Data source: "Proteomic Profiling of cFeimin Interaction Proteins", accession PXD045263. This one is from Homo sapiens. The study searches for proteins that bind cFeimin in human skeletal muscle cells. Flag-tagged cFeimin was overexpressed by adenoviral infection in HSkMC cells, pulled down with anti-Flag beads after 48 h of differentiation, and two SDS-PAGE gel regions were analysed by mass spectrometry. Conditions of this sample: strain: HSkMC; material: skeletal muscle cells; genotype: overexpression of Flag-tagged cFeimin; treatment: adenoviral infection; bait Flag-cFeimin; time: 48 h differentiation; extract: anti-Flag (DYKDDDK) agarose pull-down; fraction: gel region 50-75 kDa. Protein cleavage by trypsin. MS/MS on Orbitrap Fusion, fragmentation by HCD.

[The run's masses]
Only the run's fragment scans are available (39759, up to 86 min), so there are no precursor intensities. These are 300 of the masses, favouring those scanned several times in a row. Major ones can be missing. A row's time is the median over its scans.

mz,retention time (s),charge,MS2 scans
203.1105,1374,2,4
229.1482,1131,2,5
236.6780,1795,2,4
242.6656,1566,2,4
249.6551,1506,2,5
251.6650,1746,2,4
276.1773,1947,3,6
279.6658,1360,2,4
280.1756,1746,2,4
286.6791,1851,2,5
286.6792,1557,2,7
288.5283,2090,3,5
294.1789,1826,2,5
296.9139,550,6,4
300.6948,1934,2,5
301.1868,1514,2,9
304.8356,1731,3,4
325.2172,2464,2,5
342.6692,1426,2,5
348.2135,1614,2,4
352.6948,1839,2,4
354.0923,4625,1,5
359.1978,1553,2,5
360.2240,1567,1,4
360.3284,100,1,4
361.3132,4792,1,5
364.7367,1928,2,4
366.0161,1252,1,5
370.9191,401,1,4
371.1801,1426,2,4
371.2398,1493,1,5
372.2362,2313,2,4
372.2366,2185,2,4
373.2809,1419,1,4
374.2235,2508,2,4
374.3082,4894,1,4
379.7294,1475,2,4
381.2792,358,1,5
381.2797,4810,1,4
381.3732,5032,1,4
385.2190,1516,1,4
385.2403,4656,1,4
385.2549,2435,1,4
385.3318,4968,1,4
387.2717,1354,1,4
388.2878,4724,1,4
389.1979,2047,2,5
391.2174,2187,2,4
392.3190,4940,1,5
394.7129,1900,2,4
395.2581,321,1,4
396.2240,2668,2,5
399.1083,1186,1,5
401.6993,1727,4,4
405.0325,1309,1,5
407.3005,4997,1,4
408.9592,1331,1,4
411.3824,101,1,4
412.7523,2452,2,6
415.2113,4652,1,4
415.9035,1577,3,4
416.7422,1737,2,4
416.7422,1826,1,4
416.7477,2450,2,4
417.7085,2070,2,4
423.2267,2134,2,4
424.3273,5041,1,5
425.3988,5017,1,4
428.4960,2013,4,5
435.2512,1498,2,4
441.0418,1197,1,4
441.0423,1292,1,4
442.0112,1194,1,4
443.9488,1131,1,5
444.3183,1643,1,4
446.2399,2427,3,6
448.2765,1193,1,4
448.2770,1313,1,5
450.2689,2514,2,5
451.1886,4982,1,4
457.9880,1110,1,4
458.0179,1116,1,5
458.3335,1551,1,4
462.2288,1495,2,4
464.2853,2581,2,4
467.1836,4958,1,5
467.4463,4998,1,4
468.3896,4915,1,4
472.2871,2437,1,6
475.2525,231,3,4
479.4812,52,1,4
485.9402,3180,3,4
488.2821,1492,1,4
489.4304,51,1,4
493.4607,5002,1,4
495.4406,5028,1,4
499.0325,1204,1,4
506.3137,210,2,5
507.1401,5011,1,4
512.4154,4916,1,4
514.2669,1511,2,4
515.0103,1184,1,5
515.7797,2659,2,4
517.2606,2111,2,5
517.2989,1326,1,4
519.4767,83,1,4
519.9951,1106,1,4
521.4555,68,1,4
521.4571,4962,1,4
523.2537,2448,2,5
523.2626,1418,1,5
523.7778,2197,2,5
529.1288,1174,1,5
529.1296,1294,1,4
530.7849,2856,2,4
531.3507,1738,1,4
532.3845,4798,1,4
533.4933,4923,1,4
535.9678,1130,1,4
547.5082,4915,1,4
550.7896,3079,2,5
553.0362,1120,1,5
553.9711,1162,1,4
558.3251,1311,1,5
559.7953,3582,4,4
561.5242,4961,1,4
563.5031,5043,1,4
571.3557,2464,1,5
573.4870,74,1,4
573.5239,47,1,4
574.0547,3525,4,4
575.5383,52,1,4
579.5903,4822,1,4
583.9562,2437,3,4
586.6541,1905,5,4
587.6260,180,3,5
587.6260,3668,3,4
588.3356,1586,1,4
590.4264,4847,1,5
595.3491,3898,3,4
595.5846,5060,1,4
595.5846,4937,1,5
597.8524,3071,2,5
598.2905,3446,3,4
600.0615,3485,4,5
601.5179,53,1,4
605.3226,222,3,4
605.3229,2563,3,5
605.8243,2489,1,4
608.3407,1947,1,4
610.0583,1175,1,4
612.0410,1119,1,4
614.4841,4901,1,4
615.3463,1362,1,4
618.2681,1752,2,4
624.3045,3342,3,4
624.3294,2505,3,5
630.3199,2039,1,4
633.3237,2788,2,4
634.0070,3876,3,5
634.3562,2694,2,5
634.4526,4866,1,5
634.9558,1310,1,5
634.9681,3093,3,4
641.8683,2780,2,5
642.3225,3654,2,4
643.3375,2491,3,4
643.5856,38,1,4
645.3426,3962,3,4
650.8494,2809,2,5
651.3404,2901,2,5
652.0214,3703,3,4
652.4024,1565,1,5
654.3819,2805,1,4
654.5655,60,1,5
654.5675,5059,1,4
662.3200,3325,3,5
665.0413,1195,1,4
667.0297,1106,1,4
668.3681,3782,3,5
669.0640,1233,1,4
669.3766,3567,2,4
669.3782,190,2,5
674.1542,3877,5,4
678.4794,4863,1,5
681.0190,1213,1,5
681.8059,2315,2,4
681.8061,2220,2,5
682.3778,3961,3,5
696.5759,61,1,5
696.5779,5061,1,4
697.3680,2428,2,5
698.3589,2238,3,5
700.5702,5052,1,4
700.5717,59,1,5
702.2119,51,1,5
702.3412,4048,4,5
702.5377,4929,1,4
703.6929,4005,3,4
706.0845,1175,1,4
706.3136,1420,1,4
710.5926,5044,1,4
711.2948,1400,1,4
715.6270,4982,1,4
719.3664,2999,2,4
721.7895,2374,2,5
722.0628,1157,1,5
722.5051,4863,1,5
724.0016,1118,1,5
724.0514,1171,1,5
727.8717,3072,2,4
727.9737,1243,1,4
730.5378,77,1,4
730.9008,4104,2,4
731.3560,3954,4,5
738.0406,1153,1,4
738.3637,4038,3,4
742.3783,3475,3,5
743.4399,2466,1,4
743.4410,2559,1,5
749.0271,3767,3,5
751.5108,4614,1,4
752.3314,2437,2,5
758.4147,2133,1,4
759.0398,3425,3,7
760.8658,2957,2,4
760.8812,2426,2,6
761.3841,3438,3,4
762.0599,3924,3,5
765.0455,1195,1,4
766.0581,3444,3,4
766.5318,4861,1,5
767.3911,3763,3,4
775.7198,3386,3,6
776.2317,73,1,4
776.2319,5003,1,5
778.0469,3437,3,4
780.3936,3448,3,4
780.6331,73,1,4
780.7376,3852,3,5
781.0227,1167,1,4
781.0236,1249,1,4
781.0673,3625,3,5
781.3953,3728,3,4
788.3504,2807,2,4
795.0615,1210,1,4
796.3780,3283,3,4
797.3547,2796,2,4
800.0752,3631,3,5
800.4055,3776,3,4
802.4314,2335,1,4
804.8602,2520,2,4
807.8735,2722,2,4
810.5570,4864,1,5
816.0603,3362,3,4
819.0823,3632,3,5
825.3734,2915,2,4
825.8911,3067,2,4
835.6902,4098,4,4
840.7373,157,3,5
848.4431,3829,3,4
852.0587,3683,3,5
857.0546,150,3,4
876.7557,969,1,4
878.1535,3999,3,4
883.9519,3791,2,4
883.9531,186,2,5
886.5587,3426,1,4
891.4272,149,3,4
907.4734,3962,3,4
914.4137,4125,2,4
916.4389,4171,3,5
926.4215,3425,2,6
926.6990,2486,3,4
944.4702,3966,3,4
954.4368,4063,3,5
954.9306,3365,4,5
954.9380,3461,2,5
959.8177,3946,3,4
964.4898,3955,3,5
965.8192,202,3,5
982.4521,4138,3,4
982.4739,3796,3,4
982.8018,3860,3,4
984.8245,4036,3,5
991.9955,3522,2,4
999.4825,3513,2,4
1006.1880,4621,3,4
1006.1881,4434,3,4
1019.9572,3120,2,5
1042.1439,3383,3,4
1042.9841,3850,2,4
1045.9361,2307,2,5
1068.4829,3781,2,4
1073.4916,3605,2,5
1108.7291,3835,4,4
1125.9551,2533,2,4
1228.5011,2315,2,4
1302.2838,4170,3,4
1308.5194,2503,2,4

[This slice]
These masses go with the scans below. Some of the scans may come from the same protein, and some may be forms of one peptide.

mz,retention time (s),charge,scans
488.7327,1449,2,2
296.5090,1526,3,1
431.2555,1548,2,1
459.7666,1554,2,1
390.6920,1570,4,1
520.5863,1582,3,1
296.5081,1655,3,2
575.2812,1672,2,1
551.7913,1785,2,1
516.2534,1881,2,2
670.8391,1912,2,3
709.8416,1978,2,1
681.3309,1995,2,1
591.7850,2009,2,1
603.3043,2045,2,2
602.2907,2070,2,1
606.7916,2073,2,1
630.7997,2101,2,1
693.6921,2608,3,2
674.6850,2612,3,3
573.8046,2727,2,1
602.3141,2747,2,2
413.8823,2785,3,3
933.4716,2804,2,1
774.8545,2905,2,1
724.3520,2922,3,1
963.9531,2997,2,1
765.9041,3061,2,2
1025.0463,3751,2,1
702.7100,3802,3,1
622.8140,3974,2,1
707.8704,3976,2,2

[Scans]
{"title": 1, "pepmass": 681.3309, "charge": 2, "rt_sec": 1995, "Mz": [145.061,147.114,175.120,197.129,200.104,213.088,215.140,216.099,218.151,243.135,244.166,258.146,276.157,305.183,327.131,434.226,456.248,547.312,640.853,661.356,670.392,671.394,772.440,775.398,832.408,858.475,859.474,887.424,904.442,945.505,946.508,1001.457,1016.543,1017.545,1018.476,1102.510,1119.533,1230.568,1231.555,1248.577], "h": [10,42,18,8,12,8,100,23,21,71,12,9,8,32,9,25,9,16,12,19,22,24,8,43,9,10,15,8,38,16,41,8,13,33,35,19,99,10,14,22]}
Match: IETNENNLESAK 99%
Assigned peaks:
  147.114 y_1
  215.140 a_2
  218.151 y_2
  243.135 b_2
  305.183 y_3
  434.226 y_4
  547.312 y_5
  661.356 y_6
  775.398 y_7
  904.442 y_8
  1001.457 y_9-NH3
  1018.476 y_9
  1102.510 y_10-NH3
  1119.533 y_10
  1230.568 y_11-H2O
  1231.555 y_11-NH3
  1248.577 y_11
Likely interfering peptide: SGAQASSTPLSPTR [z=2] - b_2 145.061, y_1 175.120, b_3 216.099, y_6 670.392, y_8 858.475, y_9 945.505, y_10 1016.543

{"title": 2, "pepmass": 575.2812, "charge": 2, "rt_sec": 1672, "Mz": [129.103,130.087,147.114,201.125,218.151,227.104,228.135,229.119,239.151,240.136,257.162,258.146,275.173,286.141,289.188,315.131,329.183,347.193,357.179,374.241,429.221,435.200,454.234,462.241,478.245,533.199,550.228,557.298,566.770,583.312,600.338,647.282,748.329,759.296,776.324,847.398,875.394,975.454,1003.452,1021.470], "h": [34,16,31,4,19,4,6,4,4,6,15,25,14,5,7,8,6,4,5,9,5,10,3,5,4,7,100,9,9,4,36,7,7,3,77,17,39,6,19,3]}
Match: RYDDPEVQK 99%
Assigned peaks:
  129.103 y_1-H2O
  130.087 y_1-NH3
  147.114 y_1
  201.125 internal-EV-CO
  227.104 internal-PE
  228.135 internal-VQ
  229.119 internal-EV
  257.162 y_2-H2O
  258.146 y_2-NH3
  275.173 y_2
  357.179 internal-EVQ
  374.241 y_3
  435.200 b_3
  454.234 internal-PEVQ
  533.199 b_4-NH3
  550.228 b_4
  566.770 p-NH3(2+)
  583.312 y_5-NH3
  600.338 y_5
  647.282 b_5
  748.329 a_6
  759.296 b_6-NH3
  776.324 b_6
  847.398 a_7
  875.394 b_7
  975.454 y_8-H2O
  1003.452 b_8

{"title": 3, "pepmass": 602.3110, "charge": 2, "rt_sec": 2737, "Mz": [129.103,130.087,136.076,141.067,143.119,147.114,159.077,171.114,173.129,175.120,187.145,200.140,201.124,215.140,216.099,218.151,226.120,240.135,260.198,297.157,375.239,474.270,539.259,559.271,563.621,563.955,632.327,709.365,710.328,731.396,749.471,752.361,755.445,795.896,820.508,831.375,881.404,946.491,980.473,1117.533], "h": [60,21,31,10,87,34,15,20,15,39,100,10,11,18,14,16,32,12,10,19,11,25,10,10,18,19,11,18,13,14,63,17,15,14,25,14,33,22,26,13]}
Match: ASVSQVE(+57.02)ADLK 40%; alternatively ASVSQVEAD(+57.02)LK 30%; alternatively none of these 30%
Assigned peaks (first sequence):
  129.103 y_1-H2O
  130.087 y_1-NH3
  141.067 b_2-H2O
  147.114 y_1
  159.077 b_2
  240.135 b_3-H2O
  260.198 y_2
  632.327 y_5
  731.396 y_6
  946.491 y_8

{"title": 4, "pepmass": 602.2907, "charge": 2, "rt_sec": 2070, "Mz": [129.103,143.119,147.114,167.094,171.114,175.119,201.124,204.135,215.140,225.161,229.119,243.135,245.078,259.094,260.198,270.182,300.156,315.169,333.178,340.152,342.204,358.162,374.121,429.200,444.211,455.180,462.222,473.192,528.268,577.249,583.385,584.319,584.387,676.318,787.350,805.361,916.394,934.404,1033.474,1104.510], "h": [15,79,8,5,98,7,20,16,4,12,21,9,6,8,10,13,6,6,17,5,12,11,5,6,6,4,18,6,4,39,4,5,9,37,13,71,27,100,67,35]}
Match: VAVEEVDEEGK 99%
Assigned peaks:
  129.103 y_1-H2O
  143.119 a_2
  147.114 y_1
  171.114 b_2
  201.124 internal-VE-CO
  204.135 y_2
  229.119 internal-VE
  245.078 internal-DE
  259.094 internal-EE
  270.182 b_3
  300.156 internal-AVE
  315.169 y_3-H2O
  333.178 y_3
  340.152 internal-VEE-H2O
  358.162 internal-VEE
  374.121 internal-DEE
  429.200 internal-AVEE
  444.211 y_4-H2O
  462.222 y_4
  473.192 internal-EEVD
  528.268 b_5
  577.249 y_5
  676.318 y_6
  787.350 y_7-H2O
  805.361 y_7
  916.394 y_8-H2O
  934.404 y_8
  1033.474 y_9
  1104.510 y_10

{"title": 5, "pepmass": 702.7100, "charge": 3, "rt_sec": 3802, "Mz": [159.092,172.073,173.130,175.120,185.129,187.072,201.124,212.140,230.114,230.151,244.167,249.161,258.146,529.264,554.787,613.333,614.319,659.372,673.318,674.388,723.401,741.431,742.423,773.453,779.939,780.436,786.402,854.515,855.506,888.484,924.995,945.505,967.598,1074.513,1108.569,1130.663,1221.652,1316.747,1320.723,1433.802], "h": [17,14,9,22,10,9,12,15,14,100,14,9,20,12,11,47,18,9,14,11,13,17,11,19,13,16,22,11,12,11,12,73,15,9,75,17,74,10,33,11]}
Match: SLGE(+57.02)TQLVLYGDVEELKR 45%; alternatively (+57.02)-SLGETQLVLYGDVEELKR 15%; alternatively none of these 40%
Assigned peaks (first sequence):
  173.130 a_2
  175.120 y_1
  201.124 b_2
  230.114 internal-TQ
  230.151 a_3
  258.146 b_3
  529.264 internal-E(+57.02)TQL
  554.787 y_9(2+)
  673.318 b_6
  674.388 y_5
  773.453 y_6
  786.402 b_7
  888.484 y_7
  924.995 y_15(2+)
  945.505 y_8
  1108.569 y_9
  1221.652 y_10
  1320.723 y_11
  1433.802 y_12

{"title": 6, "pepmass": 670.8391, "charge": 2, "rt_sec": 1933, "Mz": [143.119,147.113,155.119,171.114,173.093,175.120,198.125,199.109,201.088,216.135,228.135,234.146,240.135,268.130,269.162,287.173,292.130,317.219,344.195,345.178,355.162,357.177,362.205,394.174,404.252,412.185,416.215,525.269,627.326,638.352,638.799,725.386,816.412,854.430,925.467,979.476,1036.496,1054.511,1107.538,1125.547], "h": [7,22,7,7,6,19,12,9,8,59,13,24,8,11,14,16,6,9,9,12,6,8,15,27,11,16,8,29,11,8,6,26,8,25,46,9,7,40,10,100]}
Match: SKAEAESLYQSK 99%
Assigned peaks:
  147.113 y_1
  173.093 internal-AE-CO
  198.125 b_2-H2O
  199.109 b_2-NH3
  201.088 internal-AE
  216.135 b_2
  234.146 y_2
  269.162 b_3-H2O
  287.173 b_3
  292.130 internal-YQ
  344.195 y_3-H2O
  345.178 y_3-NH3
  362.205 y_3
  416.215 b_4
  525.269 y_4
  627.326 y_11(2+)
  638.352 y_5
  725.386 y_6
  816.412 b_8
  854.430 y_7
  925.467 y_8
  979.476 b_9
  1036.496 y_9-H2O
  1054.511 y_9
  1107.538 b_10
  1125.547 y_10

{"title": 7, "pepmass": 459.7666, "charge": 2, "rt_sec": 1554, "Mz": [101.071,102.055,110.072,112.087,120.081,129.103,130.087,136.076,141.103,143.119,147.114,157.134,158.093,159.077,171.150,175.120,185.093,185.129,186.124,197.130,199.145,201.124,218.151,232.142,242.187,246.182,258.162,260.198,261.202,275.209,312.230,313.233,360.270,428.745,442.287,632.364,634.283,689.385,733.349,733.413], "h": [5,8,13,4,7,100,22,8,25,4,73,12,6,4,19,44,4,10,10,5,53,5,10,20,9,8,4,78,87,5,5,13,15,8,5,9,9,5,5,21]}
Match: (+57.02)-KTLDSVAK 25%; alternatively K(+57.02)TLDSVAK 10%; alternatively none of these 65%
Assigned peaks (first sequence):
  129.103 y_1-H2O
  130.087 y_1-NH3
  147.114 y_1
  186.124 b_1
  201.124 y_2-NH3
  218.151 y_2
  632.364 y_6
  733.413 y_7

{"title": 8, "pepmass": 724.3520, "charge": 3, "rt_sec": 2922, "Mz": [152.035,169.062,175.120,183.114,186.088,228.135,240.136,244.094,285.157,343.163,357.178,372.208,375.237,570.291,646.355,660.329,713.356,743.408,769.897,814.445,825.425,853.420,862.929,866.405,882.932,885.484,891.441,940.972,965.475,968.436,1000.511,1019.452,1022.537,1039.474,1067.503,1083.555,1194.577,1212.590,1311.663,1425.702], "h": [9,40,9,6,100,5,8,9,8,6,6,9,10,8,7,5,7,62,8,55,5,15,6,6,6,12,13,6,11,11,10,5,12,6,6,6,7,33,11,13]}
Match: unassigned

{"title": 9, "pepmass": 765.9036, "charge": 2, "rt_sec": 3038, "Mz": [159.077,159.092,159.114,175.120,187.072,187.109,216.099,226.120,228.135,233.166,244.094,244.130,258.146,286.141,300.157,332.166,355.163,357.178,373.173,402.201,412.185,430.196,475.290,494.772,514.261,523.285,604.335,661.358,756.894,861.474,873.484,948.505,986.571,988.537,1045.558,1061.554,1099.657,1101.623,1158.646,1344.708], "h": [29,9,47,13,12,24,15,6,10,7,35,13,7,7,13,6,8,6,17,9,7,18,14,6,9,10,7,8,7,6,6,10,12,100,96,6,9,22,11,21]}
Match: SVGELPSTVE(+57.02)SLQK 70%; alternatively none of these 30%
Assigned peaks:
  159.077 internal-GE-CO
  159.114 a_2
  187.072 internal-GE
  187.109 b_2
  226.120 b_3-H2O
  244.130 b_3
  258.146 y_2-NH3
  286.141 internal-VE(+57.02)
  300.157 internal-GEL
  355.163 b_4-H2O
  373.173 b_4
  475.290 y_4
  523.285 y_9(2+)
  661.358 y_5
  861.474 y_7
  948.505 y_8
  1045.558 y_9
  1158.646 y_10
  1344.708 y_12

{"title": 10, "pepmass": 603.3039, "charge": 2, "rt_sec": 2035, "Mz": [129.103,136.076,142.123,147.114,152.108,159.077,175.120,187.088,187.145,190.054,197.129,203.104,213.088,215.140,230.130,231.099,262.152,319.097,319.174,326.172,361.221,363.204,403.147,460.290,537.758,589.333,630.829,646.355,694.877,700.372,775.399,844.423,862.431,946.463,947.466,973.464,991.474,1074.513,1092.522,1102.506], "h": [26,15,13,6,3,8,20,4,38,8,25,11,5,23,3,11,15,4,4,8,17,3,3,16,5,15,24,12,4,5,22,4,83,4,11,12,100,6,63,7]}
Match: ITESE(+57.02)EVVSR 45%; alternatively ITESEE(+57.02)VVSR 25%; alternatively none of these 30%
Assigned peaks (first sequence):
  175.120 y_1
  187.145 a_2
  197.129 b_2-H2O
  203.104 internal-TE-CO
  213.088 internal-TE-H2O
  215.140 b_2
  231.099 internal-TE
  262.152 y_2
  326.172 b_3-H2O
  361.221 y_3
  403.147 internal-ESE(+57.02)
  460.290 y_4
  537.758 y_9-H2O(2+)
  589.333 y_5
  775.399 y_6
  844.423 y_7-H2O
  862.431 y_7
  973.464 y_8-H2O
  991.474 y_8
  1074.513 y_9-H2O
  1092.522 y_9

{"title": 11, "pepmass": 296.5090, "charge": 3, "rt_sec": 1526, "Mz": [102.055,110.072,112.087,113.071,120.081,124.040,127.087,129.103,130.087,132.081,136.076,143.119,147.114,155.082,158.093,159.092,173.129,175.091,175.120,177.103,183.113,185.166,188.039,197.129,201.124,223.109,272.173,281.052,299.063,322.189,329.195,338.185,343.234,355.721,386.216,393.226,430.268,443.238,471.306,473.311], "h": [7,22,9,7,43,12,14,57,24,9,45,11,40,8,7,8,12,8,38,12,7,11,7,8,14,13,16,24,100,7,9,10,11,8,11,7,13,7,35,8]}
Match: LVGM(+15.99)PAKR 90%
Assigned peaks:
  112.087 imm(R-NH3)
  158.093 y_1-NH3
  175.120 y_1
  185.166 a_2
  338.185 y_6(2+)
  471.306 y_4

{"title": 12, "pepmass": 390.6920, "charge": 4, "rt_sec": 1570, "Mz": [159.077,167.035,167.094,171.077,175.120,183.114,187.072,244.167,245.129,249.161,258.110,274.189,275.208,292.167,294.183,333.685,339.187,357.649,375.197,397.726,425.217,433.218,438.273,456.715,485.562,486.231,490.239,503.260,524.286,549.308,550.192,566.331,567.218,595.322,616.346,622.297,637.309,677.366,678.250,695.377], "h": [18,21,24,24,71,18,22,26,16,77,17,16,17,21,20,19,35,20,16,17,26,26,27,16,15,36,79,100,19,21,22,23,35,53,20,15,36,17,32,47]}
Match: (+57.02)-AQHEDQVEQYKK 20%; alternatively AQH(+57.02)EDQVEQYKK 15%; alternatively none of these 65%
Assigned peaks (first sequence):
  275.208 y_2
  339.187 y_5-H2O(2+)
  397.726 y_6(2+)
  438.273 y_3
  549.308 y_4-NH3
  566.331 y_4
  677.366 y_5-H2O
  695.377 y_5

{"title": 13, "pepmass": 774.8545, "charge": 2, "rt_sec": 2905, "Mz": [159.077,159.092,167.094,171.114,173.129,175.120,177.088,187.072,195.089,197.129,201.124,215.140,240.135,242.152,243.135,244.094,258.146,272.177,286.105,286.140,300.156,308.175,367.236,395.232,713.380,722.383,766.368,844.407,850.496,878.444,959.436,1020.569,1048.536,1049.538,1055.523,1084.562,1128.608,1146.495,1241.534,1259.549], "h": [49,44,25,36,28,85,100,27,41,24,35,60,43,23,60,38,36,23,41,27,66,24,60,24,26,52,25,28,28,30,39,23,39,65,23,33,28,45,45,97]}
Match: LEGLGSSEADQDGLAS 90%
Assigned peaks:
  159.077 y_2-H2O
  177.088 y_2
  215.140 a_2
  240.135 internal-LGS-H2O
  242.152 internal-GLA
  243.135 b_2
  258.146 internal-LGS
  286.140 internal-DGL
  300.156 b_3
  395.232 b_4-H2O
  844.407 b_9
  959.436 b_10
  1241.534 b_13-H2O
  1259.549 b_13

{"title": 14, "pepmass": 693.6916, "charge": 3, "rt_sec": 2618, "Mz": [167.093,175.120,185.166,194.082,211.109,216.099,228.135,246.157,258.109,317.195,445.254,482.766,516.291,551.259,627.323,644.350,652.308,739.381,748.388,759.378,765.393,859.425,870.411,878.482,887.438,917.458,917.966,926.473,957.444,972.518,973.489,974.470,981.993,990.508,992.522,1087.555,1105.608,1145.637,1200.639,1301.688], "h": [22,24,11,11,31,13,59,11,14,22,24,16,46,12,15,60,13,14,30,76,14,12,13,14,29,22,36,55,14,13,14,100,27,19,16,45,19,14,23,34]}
Match: VQEQVH(+57.02)TLLSQDQAQAAR 90%
Assigned peaks:
  175.120 y_1
  211.109 b_2-NH3
  216.099 internal-SQ
  228.135 b_2
  246.157 y_2
  258.109 internal-QE
  317.195 y_3
  445.254 y_4
  516.291 y_5
  551.259 internal-EQVH(+57.02)
  627.323 y_6-NH3
  644.350 y_6
  739.381 y_13-H2O(2+)
  748.388 y_13(2+)
  759.378 y_7
  870.411 y_8-NH3
  887.438 y_8
  917.458 b_16(2+)
  917.966 y_16-NH3(2+)
  926.473 y_16(2+)
  957.444 y_9-NH3
  974.470 y_9
  981.993 y_17-NH3(2+)
  990.508 y_17(2+)
  992.522 b_8
  1087.555 y_10
  1105.608 b_9
  1200.639 y_11
  1301.688 y_12

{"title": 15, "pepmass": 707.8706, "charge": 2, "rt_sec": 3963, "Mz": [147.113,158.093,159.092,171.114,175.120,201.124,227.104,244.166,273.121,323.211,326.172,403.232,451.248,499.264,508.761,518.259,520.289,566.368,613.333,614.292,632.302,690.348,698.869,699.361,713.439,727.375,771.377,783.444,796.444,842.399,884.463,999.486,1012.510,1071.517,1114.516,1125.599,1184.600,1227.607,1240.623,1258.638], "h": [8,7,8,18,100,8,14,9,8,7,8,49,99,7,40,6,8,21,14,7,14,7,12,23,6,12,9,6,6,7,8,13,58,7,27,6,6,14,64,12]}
Match: GLLDDLRNDLDR 99%
Assigned peaks:
  158.093 y_1-NH3
  171.114 b_2
  175.120 y_1
  273.121 y_2-NH3
  403.232 y_3
  451.248 y_7(2+)
  499.264 internal-DLRN
  508.761 y_8(2+)
  518.259 y_4
  614.292 y_5-H2O
  632.302 y_5
  698.869 p-H2O(2+)
  699.361 p-NH3(2+)
  771.377 y_6-NH3
  783.444 b_7
  884.463 y_7-NH3
  999.486 y_8-NH3
  1012.510 b_9
  1114.516 y_9-NH3
  1125.599 b_10
  1227.607 y_10-NH3
  1240.623 b_11

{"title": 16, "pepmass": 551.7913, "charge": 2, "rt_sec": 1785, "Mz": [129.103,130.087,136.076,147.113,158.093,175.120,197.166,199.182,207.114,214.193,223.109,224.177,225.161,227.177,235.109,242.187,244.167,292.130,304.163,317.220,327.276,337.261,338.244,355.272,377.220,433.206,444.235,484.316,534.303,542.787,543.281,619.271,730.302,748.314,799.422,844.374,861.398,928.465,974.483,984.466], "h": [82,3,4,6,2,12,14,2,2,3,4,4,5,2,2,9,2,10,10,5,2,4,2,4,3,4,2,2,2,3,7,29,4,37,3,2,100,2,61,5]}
Match: KLLEGEEER 99%
Assigned peaks:
  158.093 y_1-NH3
  175.120 y_1
  199.182 internal-LL-CO
  214.193 a_2
  224.177 b_2-H2O
  225.161 b_2-NH3
  227.177 internal-LL
  242.187 b_2
  304.163 y_2
  327.276 a_3
  337.261 b_3-H2O
  338.244 b_3-NH3
  355.272 b_3
  433.206 y_3
  484.316 b_4
  542.787 p-H2O(2+)
  543.281 p-NH3(2+)
  619.271 y_5
  730.302 y_6-H2O
  748.314 y_6
  799.422 b_7
  844.374 y_7-NH3
  861.398 y_7
  928.465 b_8
  974.483 y_8

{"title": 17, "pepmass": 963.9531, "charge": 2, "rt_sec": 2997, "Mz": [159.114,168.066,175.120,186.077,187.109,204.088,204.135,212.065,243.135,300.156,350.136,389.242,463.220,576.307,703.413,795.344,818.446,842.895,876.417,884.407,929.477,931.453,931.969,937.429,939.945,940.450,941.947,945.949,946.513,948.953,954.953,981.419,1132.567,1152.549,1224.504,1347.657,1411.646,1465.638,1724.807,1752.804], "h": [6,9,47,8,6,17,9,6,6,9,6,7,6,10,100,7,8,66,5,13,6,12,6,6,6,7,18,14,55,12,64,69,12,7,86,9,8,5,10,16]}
Match: LEGLGSSEADQDGLASTVR with a sodium ion in place of a proton (+21.982 Da); the site is not settled 40%; alternatively none of these 60%
Assigned peaks:
  175.120 y_1
  243.135 b_2
  300.156 b_3
  703.413 y_7
  818.446 y_8
  842.895 y_17(2+)
  929.477 y_9-NH3
  954.953 p-H2O(2+)
  981.419 b_10
  1132.567 y_11
  1224.504 b_12
  1465.638 b_15
  1724.807 a_18
  1752.804 b_18

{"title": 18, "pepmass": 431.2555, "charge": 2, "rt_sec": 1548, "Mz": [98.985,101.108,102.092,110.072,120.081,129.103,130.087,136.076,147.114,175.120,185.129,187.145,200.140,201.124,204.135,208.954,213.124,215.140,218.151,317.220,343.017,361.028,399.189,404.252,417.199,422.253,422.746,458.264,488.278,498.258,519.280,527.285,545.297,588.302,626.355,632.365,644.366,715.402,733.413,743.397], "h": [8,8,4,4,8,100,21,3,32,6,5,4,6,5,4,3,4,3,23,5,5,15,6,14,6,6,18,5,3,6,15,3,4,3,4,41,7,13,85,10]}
Match: KTLDSVAK 99%
Assigned peaks:
  101.108 a_1
  129.103 y_1-H2O
  130.087 y_1-NH3
  147.114 y_1
  187.145 internal-TL-CO
  200.140 y_2-H2O
  201.124 y_2-NH3
  213.124 b_2-NH3
  215.140 internal-TL
  218.151 y_2
  317.220 y_3
  404.252 y_4
  417.199 internal-TLDS
  422.253 p-H2O(2+)
  422.746 p-NH3(2+)
  458.264 b_4
  519.280 y_5
  527.285 b_5-H2O
  545.297 b_5
  626.355 b_6-H2O
  632.365 y_6
  644.366 b_6
  715.402 b_7
  733.413 y_7

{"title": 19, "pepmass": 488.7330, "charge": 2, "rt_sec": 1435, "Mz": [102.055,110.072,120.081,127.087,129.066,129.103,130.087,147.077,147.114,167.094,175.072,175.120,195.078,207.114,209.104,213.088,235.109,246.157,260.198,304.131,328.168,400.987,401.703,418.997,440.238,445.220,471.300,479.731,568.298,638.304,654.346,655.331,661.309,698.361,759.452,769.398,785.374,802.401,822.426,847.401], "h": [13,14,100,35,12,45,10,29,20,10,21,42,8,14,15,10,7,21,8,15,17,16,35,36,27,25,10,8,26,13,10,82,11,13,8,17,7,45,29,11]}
Match: SSFSQH(+57.02)AR 90%
Assigned peaks:
  110.072 imm(H)
  120.081 imm(F)
  147.077 a_2
  175.072 b_2
  175.120 y_1
  207.114 internal-SF-CO
  235.109 internal-SF
  246.157 y_2
  304.131 b_3-H2O
  328.168 y_5(2+)
  401.703 y_6(2+)
  440.238 y_3
  445.220 y_7(2+)
  479.731 p-H2O(2+)
  568.298 y_4
  638.304 y_5-NH3
  655.331 y_5
  785.374 y_6-NH3
  802.401 y_6

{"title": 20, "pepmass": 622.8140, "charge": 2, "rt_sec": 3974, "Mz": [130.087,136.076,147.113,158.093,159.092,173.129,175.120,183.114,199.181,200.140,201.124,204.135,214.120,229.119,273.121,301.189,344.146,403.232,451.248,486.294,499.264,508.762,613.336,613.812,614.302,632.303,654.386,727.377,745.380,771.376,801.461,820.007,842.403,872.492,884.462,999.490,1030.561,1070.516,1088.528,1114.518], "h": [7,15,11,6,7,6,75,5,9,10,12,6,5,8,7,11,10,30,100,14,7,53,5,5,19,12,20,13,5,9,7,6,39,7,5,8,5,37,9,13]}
Compared with scan 15, the neutral mass is about 170.11 Da lighter. The peaks in common include scan 15's y_1, y_3, y_5, y_7(2+) and y_8(2+). Shifted by that mass: scan 15's b_7 to 613.336 (b_5 here), b_9 to 842.403 (b_7 here), b_11 to 1070.516 (b_9 here).
Match: LDDLRNDLDR 99%
Assigned peaks:
  158.093 y_1-NH3
  175.120 y_1
  201.124 a_2
  229.119 b_2
  273.121 y_2-NH3
  344.146 b_3
  403.232 y_3
  451.248 y_7(2+)
  499.264 internal-DLRN
  508.762 y_8(2+)
  613.336 b_5
  613.812 p-H2O(2+)
  614.302 p-NH3(2+)
  632.303 y_5
  727.377 b_6
  771.376 y_6-NH3
  842.403 b_7
  884.462 y_7-NH3
  999.490 y_8-NH3
  1070.516 b_9
  1114.518 y_9-NH3

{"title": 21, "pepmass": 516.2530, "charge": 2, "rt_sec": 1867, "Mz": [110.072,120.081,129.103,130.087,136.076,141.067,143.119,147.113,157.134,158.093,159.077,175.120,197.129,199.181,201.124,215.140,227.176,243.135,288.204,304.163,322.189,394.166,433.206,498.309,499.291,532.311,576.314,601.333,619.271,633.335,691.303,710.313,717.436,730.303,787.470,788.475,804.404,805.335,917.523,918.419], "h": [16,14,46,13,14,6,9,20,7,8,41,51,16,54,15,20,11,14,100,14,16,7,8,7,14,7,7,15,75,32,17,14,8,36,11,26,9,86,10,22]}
Relative to scan 16, this peptide measures about 71.08 Da lighter. Recurring here: that scan's y_1, y_2, y_3 and y_5.
Match: LLE(+57.02)GEEER 75%; alternatively none of these 25%
Assigned peaks:
  158.093 y_1-NH3
  175.120 y_1
  199.181 a_2
  227.176 b_2
  304.163 y_2
  394.166 y_6-H2O(2+)
  433.206 y_3
  619.271 y_5
  805.335 y_6
  918.419 y_7

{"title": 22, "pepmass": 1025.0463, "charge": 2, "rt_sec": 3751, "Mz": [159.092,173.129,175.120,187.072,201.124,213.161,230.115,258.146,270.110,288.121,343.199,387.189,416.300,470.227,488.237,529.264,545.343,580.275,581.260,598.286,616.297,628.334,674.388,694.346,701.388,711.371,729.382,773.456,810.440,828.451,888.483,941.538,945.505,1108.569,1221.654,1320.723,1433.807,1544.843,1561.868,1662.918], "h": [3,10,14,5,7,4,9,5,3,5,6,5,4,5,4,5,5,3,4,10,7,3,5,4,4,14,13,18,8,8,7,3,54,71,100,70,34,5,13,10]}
Match: SLGETQLVLYGDVEELKR 99%
Assigned peaks:
  173.129 a_2
  175.120 y_1
  187.072 internal-GE
  201.124 b_2
  213.161 internal-LV
  230.115 internal-TQ
  258.146 b_3
  270.110 internal-GET-H2O
  288.121 internal-GET
  343.199 internal-TQL
  387.189 b_4
  416.300 y_3
  470.227 b_5-H2O
  488.237 b_5
  545.343 y_4
  598.286 b_6-H2O
  616.297 b_6
  674.388 y_5
  701.388 a_7
  711.371 b_7-H2O
  729.382 b_7
  773.456 y_6
  810.440 b_8-H2O
  828.451 b_8
  888.483 y_7
  941.538 b_9
  945.505 y_8
  1108.569 y_9
  1221.654 y_10
  1320.723 y_11
  1433.807 y_12
  1544.843 y_13-NH3
  1561.868 y_13
  1662.918 y_14

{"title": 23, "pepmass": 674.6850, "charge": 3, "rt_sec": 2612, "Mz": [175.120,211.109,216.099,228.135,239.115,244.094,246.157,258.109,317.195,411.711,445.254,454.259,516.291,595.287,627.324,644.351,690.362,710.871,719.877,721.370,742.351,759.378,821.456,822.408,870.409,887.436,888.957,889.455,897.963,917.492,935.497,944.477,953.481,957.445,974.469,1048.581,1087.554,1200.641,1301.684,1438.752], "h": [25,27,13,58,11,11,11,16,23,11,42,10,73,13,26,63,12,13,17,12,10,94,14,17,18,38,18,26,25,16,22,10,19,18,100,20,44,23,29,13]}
Against scan 14, the neutral mass is about 57.02 Da lighter. Recurring here: that scan's y_5, y_6, y_7, y_8, y_9, y_10, y_11 and y_12. Shifted by that mass, divided by the ion's charge: that scan's b_8 to 935.497, b_9 to 1048.581, b_16(2+) to 888.957, y_13(2+) to 719.877, y_16(2+) to 897.963.
Match: VQEQVHTLLSQDQAQAAR 99%
Assigned peaks:
  175.120 y_1
  211.109 b_2-NH3
  216.099 internal-SQ
  228.135 b_2
  239.115 internal-HT
  244.094 internal-QD
  246.157 y_2
  258.109 internal-QE
  317.195 y_3
  411.711 b_7(2+)
  445.254 y_4
  516.291 y_5
  627.324 y_6-NH3
  644.351 y_6
  710.871 y_13-H2O(2+)
  719.877 y_13(2+)
  721.370 b_6
  742.351 y_7-NH3
  759.378 y_7
  822.408 b_7
  870.409 y_8-NH3
  887.436 y_8
  888.957 b_16(2+)
  889.455 y_16-NH3(2+)
  897.963 y_16(2+)
  917.492 b_8-H2O
  935.497 b_8
  953.481 y_17-NH3(2+)
  957.445 y_9-NH3
  974.469 y_9
  1048.581 b_9
  1087.554 y_10
  1200.641 y_11
  1301.684 y_12
  1438.752 y_13

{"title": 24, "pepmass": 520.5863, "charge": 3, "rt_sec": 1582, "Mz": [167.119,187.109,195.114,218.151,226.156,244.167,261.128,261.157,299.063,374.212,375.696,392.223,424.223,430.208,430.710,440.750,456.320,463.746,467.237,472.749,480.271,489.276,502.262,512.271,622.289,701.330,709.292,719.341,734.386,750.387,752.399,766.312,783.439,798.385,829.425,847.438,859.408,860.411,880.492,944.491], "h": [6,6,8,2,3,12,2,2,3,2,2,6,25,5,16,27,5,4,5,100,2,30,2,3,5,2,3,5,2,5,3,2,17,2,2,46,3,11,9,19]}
Match: AQHEDQVE(+57.02)QYKK 15%; alternatively AQHEDQVEQYK(+57.02)K 10%; alternatively none of these 75%
Assigned peaks (first sequence):
  709.292 b_6
  734.386 y_5-H2O
  752.399 y_5

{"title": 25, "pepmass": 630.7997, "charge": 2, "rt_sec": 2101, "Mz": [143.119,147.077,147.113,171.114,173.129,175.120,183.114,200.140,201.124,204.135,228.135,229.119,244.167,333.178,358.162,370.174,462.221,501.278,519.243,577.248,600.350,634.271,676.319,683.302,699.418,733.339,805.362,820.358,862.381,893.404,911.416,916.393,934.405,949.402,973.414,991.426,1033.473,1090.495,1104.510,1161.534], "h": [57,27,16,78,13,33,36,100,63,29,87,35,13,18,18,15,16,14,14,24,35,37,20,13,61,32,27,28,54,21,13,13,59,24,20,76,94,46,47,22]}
Match: (+57.02)-VAVEEVDEEGK 25%; alternatively VAVEEVDE(+57.02)EGK 20%; alternatively VAVEEVD(+57.02)EEGK 10%; alternatively VAVEE(+57.02)VDEEGK 10%; alternatively none of these 35%
Assigned peaks (first sequence):
  147.113 y_1
  200.140 a_2
  204.135 y_2
  228.135 b_2
  333.178 y_3
  358.162 internal-VEE
  462.221 y_4
  577.248 y_5
  676.319 y_6
  805.362 y_7
  916.393 y_8-H2O
  934.405 y_8
  1033.473 y_9
  1104.510 y_10

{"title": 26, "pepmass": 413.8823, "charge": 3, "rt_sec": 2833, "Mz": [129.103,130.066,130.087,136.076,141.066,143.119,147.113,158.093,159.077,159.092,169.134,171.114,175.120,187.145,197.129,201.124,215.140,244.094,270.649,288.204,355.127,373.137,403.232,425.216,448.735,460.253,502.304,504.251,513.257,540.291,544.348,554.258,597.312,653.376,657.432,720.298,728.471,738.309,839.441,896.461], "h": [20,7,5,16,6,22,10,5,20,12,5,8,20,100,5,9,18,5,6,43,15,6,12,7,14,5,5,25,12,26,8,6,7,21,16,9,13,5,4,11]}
Match: TLEGE(+57.02)LHDLR 75%; alternatively none of these 25%
Assigned peaks:
  158.093 y_1-NH3
  175.120 y_1
  187.145 a_2
  197.129 b_2-H2O
  215.140 b_2
  244.094 internal-GE(+57.02)
  270.649 y_4(2+)
  288.204 y_2
  355.127 internal-EGE(+57.02)-H2O
  373.137 internal-EGE(+57.02)
  403.232 y_3
  448.735 y_7(2+)
  504.251 y_8-H2O(2+)
  513.257 y_8(2+)
  540.291 y_4
  653.376 y_5
  839.441 y_6
  896.461 y_7

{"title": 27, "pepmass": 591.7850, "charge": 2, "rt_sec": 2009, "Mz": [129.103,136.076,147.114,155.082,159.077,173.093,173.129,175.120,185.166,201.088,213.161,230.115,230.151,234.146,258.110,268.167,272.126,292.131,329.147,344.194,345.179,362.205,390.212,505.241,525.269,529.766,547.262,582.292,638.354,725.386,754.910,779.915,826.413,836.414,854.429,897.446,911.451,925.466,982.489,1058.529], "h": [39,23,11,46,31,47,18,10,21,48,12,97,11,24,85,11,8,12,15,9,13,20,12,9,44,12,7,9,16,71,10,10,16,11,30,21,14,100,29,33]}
Match: (+57.02)-AEAESLYQSK 50%; alternatively AE(+57.02)AESLYQSK 25%; alternatively none of these 25%
Assigned peaks (first sequence):
  129.103 y_1-H2O
  136.076 imm(Y)
  147.114 y_1
  173.093 internal-EA-CO
  201.088 internal-EA
  230.115 a_2
  234.146 y_2
  258.110 b_2
  292.131 internal-YQ
  329.147 b_3
  344.194 y_3-H2O
  345.179 y_3-NH3
  362.205 y_3
  525.269 y_4
  638.354 y_5
  725.386 y_6
  836.414 y_7-H2O
  854.429 y_7
  925.466 y_8

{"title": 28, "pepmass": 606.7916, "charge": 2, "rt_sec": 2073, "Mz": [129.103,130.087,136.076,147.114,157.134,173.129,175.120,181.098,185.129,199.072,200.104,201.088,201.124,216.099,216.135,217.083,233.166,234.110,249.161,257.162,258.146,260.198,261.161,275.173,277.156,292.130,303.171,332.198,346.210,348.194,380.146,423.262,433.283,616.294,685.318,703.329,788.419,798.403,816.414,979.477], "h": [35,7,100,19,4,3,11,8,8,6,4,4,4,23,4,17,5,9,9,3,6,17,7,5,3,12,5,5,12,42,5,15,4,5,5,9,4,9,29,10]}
Relative to scan 6, this peptide measures about 128.10 Da lighter. Recurring here: scan 6's b_2, b_8 and b_9. Moved by the same mass: scan 6's y_3 to 234.110 (y_2 here).
Match: SKAEAESLYQS 99%
Assigned peaks:
  136.076 imm(Y)
  173.129 internal-SL-CO
  201.088 internal-AE
  201.124 internal-SL
  216.099 y_2-H2O
  216.135 b_2
  217.083 y_2-NH3
  234.110 y_2
  249.161 internal-LY-CO
  277.156 internal-LY
  292.130 internal-YQ
  380.146 y_3-NH3
  616.294 b_6
  685.318 b_7-H2O
  703.329 b_7
  788.419 a_8
  798.403 b_8-H2O
  816.414 b_8
  979.477 b_9

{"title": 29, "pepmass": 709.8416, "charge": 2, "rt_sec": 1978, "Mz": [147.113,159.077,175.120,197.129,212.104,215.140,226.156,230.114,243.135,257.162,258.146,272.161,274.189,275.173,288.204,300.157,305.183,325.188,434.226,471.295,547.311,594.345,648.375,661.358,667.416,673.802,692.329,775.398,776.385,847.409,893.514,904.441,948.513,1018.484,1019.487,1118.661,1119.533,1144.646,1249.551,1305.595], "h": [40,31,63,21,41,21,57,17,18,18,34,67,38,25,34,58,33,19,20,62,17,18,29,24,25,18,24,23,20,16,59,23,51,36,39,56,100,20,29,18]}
Compared with scan 1, this peptide measures about 57.02 Da heavier. Shared peaks include that scan's y_3, y_4, y_5, y_6, y_7, y_8, y_9 and y_10. Moved by the same mass: that scan's b_2 to 300.157, y_11 to 1305.595.
Match: IE(+57.02)TNENNLESAK 80%; alternatively (+57.02)-IETNENNLESAK 10%
Assigned peaks (first sequence):
  147.113 y_1
  272.161 a_2
  300.157 b_2
  305.183 y_3
  434.226 y_4
  547.311 y_5
  661.358 y_6
  775.398 y_7
  904.441 y_8
  1018.484 y_9
  1019.487 y_9 M+1
  1119.533 y_10
  1305.595 y_11

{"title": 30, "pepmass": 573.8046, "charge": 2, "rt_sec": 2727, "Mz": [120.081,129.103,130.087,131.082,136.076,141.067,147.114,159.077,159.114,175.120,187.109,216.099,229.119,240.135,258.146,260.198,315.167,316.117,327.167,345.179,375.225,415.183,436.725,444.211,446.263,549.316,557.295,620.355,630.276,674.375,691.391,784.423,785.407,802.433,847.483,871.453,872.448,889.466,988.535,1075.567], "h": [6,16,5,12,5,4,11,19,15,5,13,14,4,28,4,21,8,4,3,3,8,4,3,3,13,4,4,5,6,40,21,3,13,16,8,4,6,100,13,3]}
Match: ASVSQVEADLK 99%
Assigned peaks:
  129.103 y_1-H2O
  130.087 y_1-NH3
  131.082 a_2
  141.067 b_2-H2O
  147.114 y_1
  159.077 b_2
  159.114 internal-SV-CO
  187.109 internal-SV
  216.099 internal-SQ
  229.119 internal-VE
  240.135 b_3-H2O
  258.146 b_3
  260.198 y_2
  315.167 internal-VSQ
  316.117 internal-EAD
  327.167 b_4-H2O
  345.179 b_4
  375.225 y_3
  415.183 internal-VEAD
  436.725 y_8-NH3(2+)
  444.211 internal-SQVE
  446.263 y_4
  557.295 y_5-H2O
  674.375 y_6
  784.423 y_7-H2O
  785.407 y_7-NH3
  802.433 y_7
  871.453 y_8-H2O
  872.448 y_8-NH3
  889.466 y_8
  988.535 y_9
  1075.567 y_10

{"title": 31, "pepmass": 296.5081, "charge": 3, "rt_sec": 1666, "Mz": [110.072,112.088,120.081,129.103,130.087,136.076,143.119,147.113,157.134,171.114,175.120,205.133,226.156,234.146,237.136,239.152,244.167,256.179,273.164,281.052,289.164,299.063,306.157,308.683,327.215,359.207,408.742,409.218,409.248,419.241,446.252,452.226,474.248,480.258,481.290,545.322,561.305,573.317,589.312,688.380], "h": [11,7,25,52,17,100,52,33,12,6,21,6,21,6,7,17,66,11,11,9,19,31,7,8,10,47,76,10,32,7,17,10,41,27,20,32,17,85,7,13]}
Match: AVRPGYPK 99%
Assigned peaks:
  112.088 imm(R-NH3)
  129.103 y_1-H2O
  130.087 y_1-NH3
  136.076 imm(Y)
  143.119 a_2
  147.113 y_1
  171.114 b_2
  226.156 y_2-H2O
  244.167 y_2
  256.179 internal-VR
  327.215 b_3
  359.207 y_6(2+)
  408.742 y_7(2+)
  474.248 internal-RPGY
  481.290 b_5
  561.305 y_5

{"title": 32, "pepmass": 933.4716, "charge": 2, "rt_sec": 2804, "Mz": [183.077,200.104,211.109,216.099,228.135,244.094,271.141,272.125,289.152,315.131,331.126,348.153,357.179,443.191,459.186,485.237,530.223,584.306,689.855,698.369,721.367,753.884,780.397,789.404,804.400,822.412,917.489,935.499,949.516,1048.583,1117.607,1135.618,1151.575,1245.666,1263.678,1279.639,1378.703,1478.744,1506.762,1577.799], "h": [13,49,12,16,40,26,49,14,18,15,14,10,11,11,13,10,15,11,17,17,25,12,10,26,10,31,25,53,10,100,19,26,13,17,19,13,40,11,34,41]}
Relative to scan 23, the neutral mass is about 156.10 Da lighter. Shared peaks include scan 23's b_2, b_6, b_7, b_8 and b_9. Shifted by that mass: scan 23's y_4 to 289.152 (y_3 here).
Match: VQEQVHTLLSQDQAQAA 99%
Assigned peaks:
  200.104 internal-QA
  211.109 b_2-NH3
  216.099 internal-SQ
  228.135 b_2
  244.094 internal-QD
  271.141 y_3-H2O
  272.125 y_3-NH3
  289.152 y_3
  315.131 internal-DQA
  331.126 internal-SQD
  357.179 b_3
  443.191 internal-QDQA
  459.186 internal-SQDQ
  485.237 b_4
  584.306 b_5
  689.855 b_12(2+)
  721.367 b_6
  753.884 b_13(2+)
  780.397 b_14-H2O(2+)
  789.404 b_14(2+)
  804.400 b_7-H2O
  822.412 b_7
  917.489 b_8-H2O
  935.499 b_8
  1048.583 b_9
  1117.607 b_10-H2O
  1135.618 b_10
  1245.666 b_11-H2O
  1263.678 b_11
  1378.703 b_12
  1506.762 b_13
  1577.799 b_14

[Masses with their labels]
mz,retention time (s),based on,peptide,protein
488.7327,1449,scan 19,SSFSQH(+57.02)AR,LMNA
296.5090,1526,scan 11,LVGM(+15.99)PAKR,HSPA9
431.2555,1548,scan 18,KTLDSVAK,LMNA
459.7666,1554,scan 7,(+57.02)-KTLDSVAK (only a guess),"LMNA, if the peptide is right"
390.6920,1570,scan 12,(+57.02)-AQHEDQVEQYKK (only a guess),"LMNA, if the peptide is right"
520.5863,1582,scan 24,AQHEDQVE(+57.02)QYKK (only a guess),"LMNA, if the peptide is right"
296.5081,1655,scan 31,AVRPGYPK,VTN
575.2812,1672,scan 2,RYDDPEVQK,HSPA9
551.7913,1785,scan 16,KLLEGEEER,LMNA (or a close relative)
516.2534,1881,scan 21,LLE(+57.02)GEEER (uncertain),"LMNA (or a close relative), if the peptide is right"
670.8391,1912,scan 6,SKAEAESLYQSK,"KRT1 (or a close relative), a contaminant"
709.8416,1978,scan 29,IE(+57.02)TNENNLESAK (site uncertain),CKAP4
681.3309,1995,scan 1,IETNENNLESAK,CKAP4
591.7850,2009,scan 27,(+57.02)-AEAESLYQSK (only a guess),"KRT1 (or a close relative), a contaminant, if the peptide is right"
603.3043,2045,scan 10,ITESE(+57.02)EVVSR (only a guess),"LMNA, if the peptide is right"
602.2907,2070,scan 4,VAVEEVDEEGK,LMNA
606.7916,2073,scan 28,SKAEAESLYQS,"KRT1 (or a close relative), a contaminant"
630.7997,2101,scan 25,(+57.02)-VAVEEVDEEGK (only a guess),"LMNA, if the peptide is right"
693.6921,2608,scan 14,VQEQVH(+57.02)TLLSQDQAQAAR,CKAP4
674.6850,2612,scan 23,VQEQVHTLLSQDQAQAAR,CKAP4
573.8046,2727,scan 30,ASVSQVEADLK,CKAP4
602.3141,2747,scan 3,ASVSQVE(+57.02)ADLK (only a guess),"CKAP4, if the peptide is right"
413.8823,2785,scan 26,TLEGE(+57.02)LHDLR (uncertain),"LMNA, if the peptide is right"
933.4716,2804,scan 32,VQEQVHTLLSQDQAQAA,CKAP4
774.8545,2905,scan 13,LEGLGSSEADQDGLAS,CKAP4
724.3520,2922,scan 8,unlabelled,-
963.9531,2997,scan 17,"LEGLGSSEADQDGLASTVR and a sodium ion in place of a proton (+21.982 Da), position not fixed by the fragments (only a guess)","CKAP4, if the peptide is right"
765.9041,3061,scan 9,SVGELPSTVE(+57.02)SLQK (uncertain),"CKAP4, if the peptide is right"
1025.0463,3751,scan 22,SLGETQLVLYGDVEELKR,CKAP4
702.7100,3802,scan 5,SLGE(+57.02)TQLVLYGDVEELKR (only a guess),"CKAP4, if the peptide is right"
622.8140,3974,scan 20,LDDLRNDLDR,CKAP4
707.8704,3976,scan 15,GLLDDLRNDLDR,CKAP4

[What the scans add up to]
- Scans 1, 13, 14, 15, 20, 22, 23, 29, 30 and 32: 8 peptides of Cytoskeleton-associated protein 4 (CKAP4, Q07065). These scans cover residues 455-470, 474-491, 506-523, 541-551 and 567-590 of its 602 residues. Scans 3, 5, 9 and 17 may belong here too.
- Scans 2 and 11: 2 peptides of Stress-70 protein, mitochondrial (HSPA9, P38646). These scans cover residues 100-107 and 127-135 of its 679 residues.
- Scans 4, 16, 18 and 19: 4 peptides of Prelamin-A/C (LMNA, P02545). These scans cover residues 90-97, 378-386, 428-435 and 440-450 of its 664 residues. 1 of the peptides could also come from a close relative. Scans 7, 10, 12, 21, 24, 25 and 26 may belong here too.
- Scans 6 and 28: 2 peptides of Keratin, type II cytoskeletal 1 (KRT1, P04264), a common contaminant. These scans cover residues 365-376 of its 644 residues. Scan 27 may belong here too.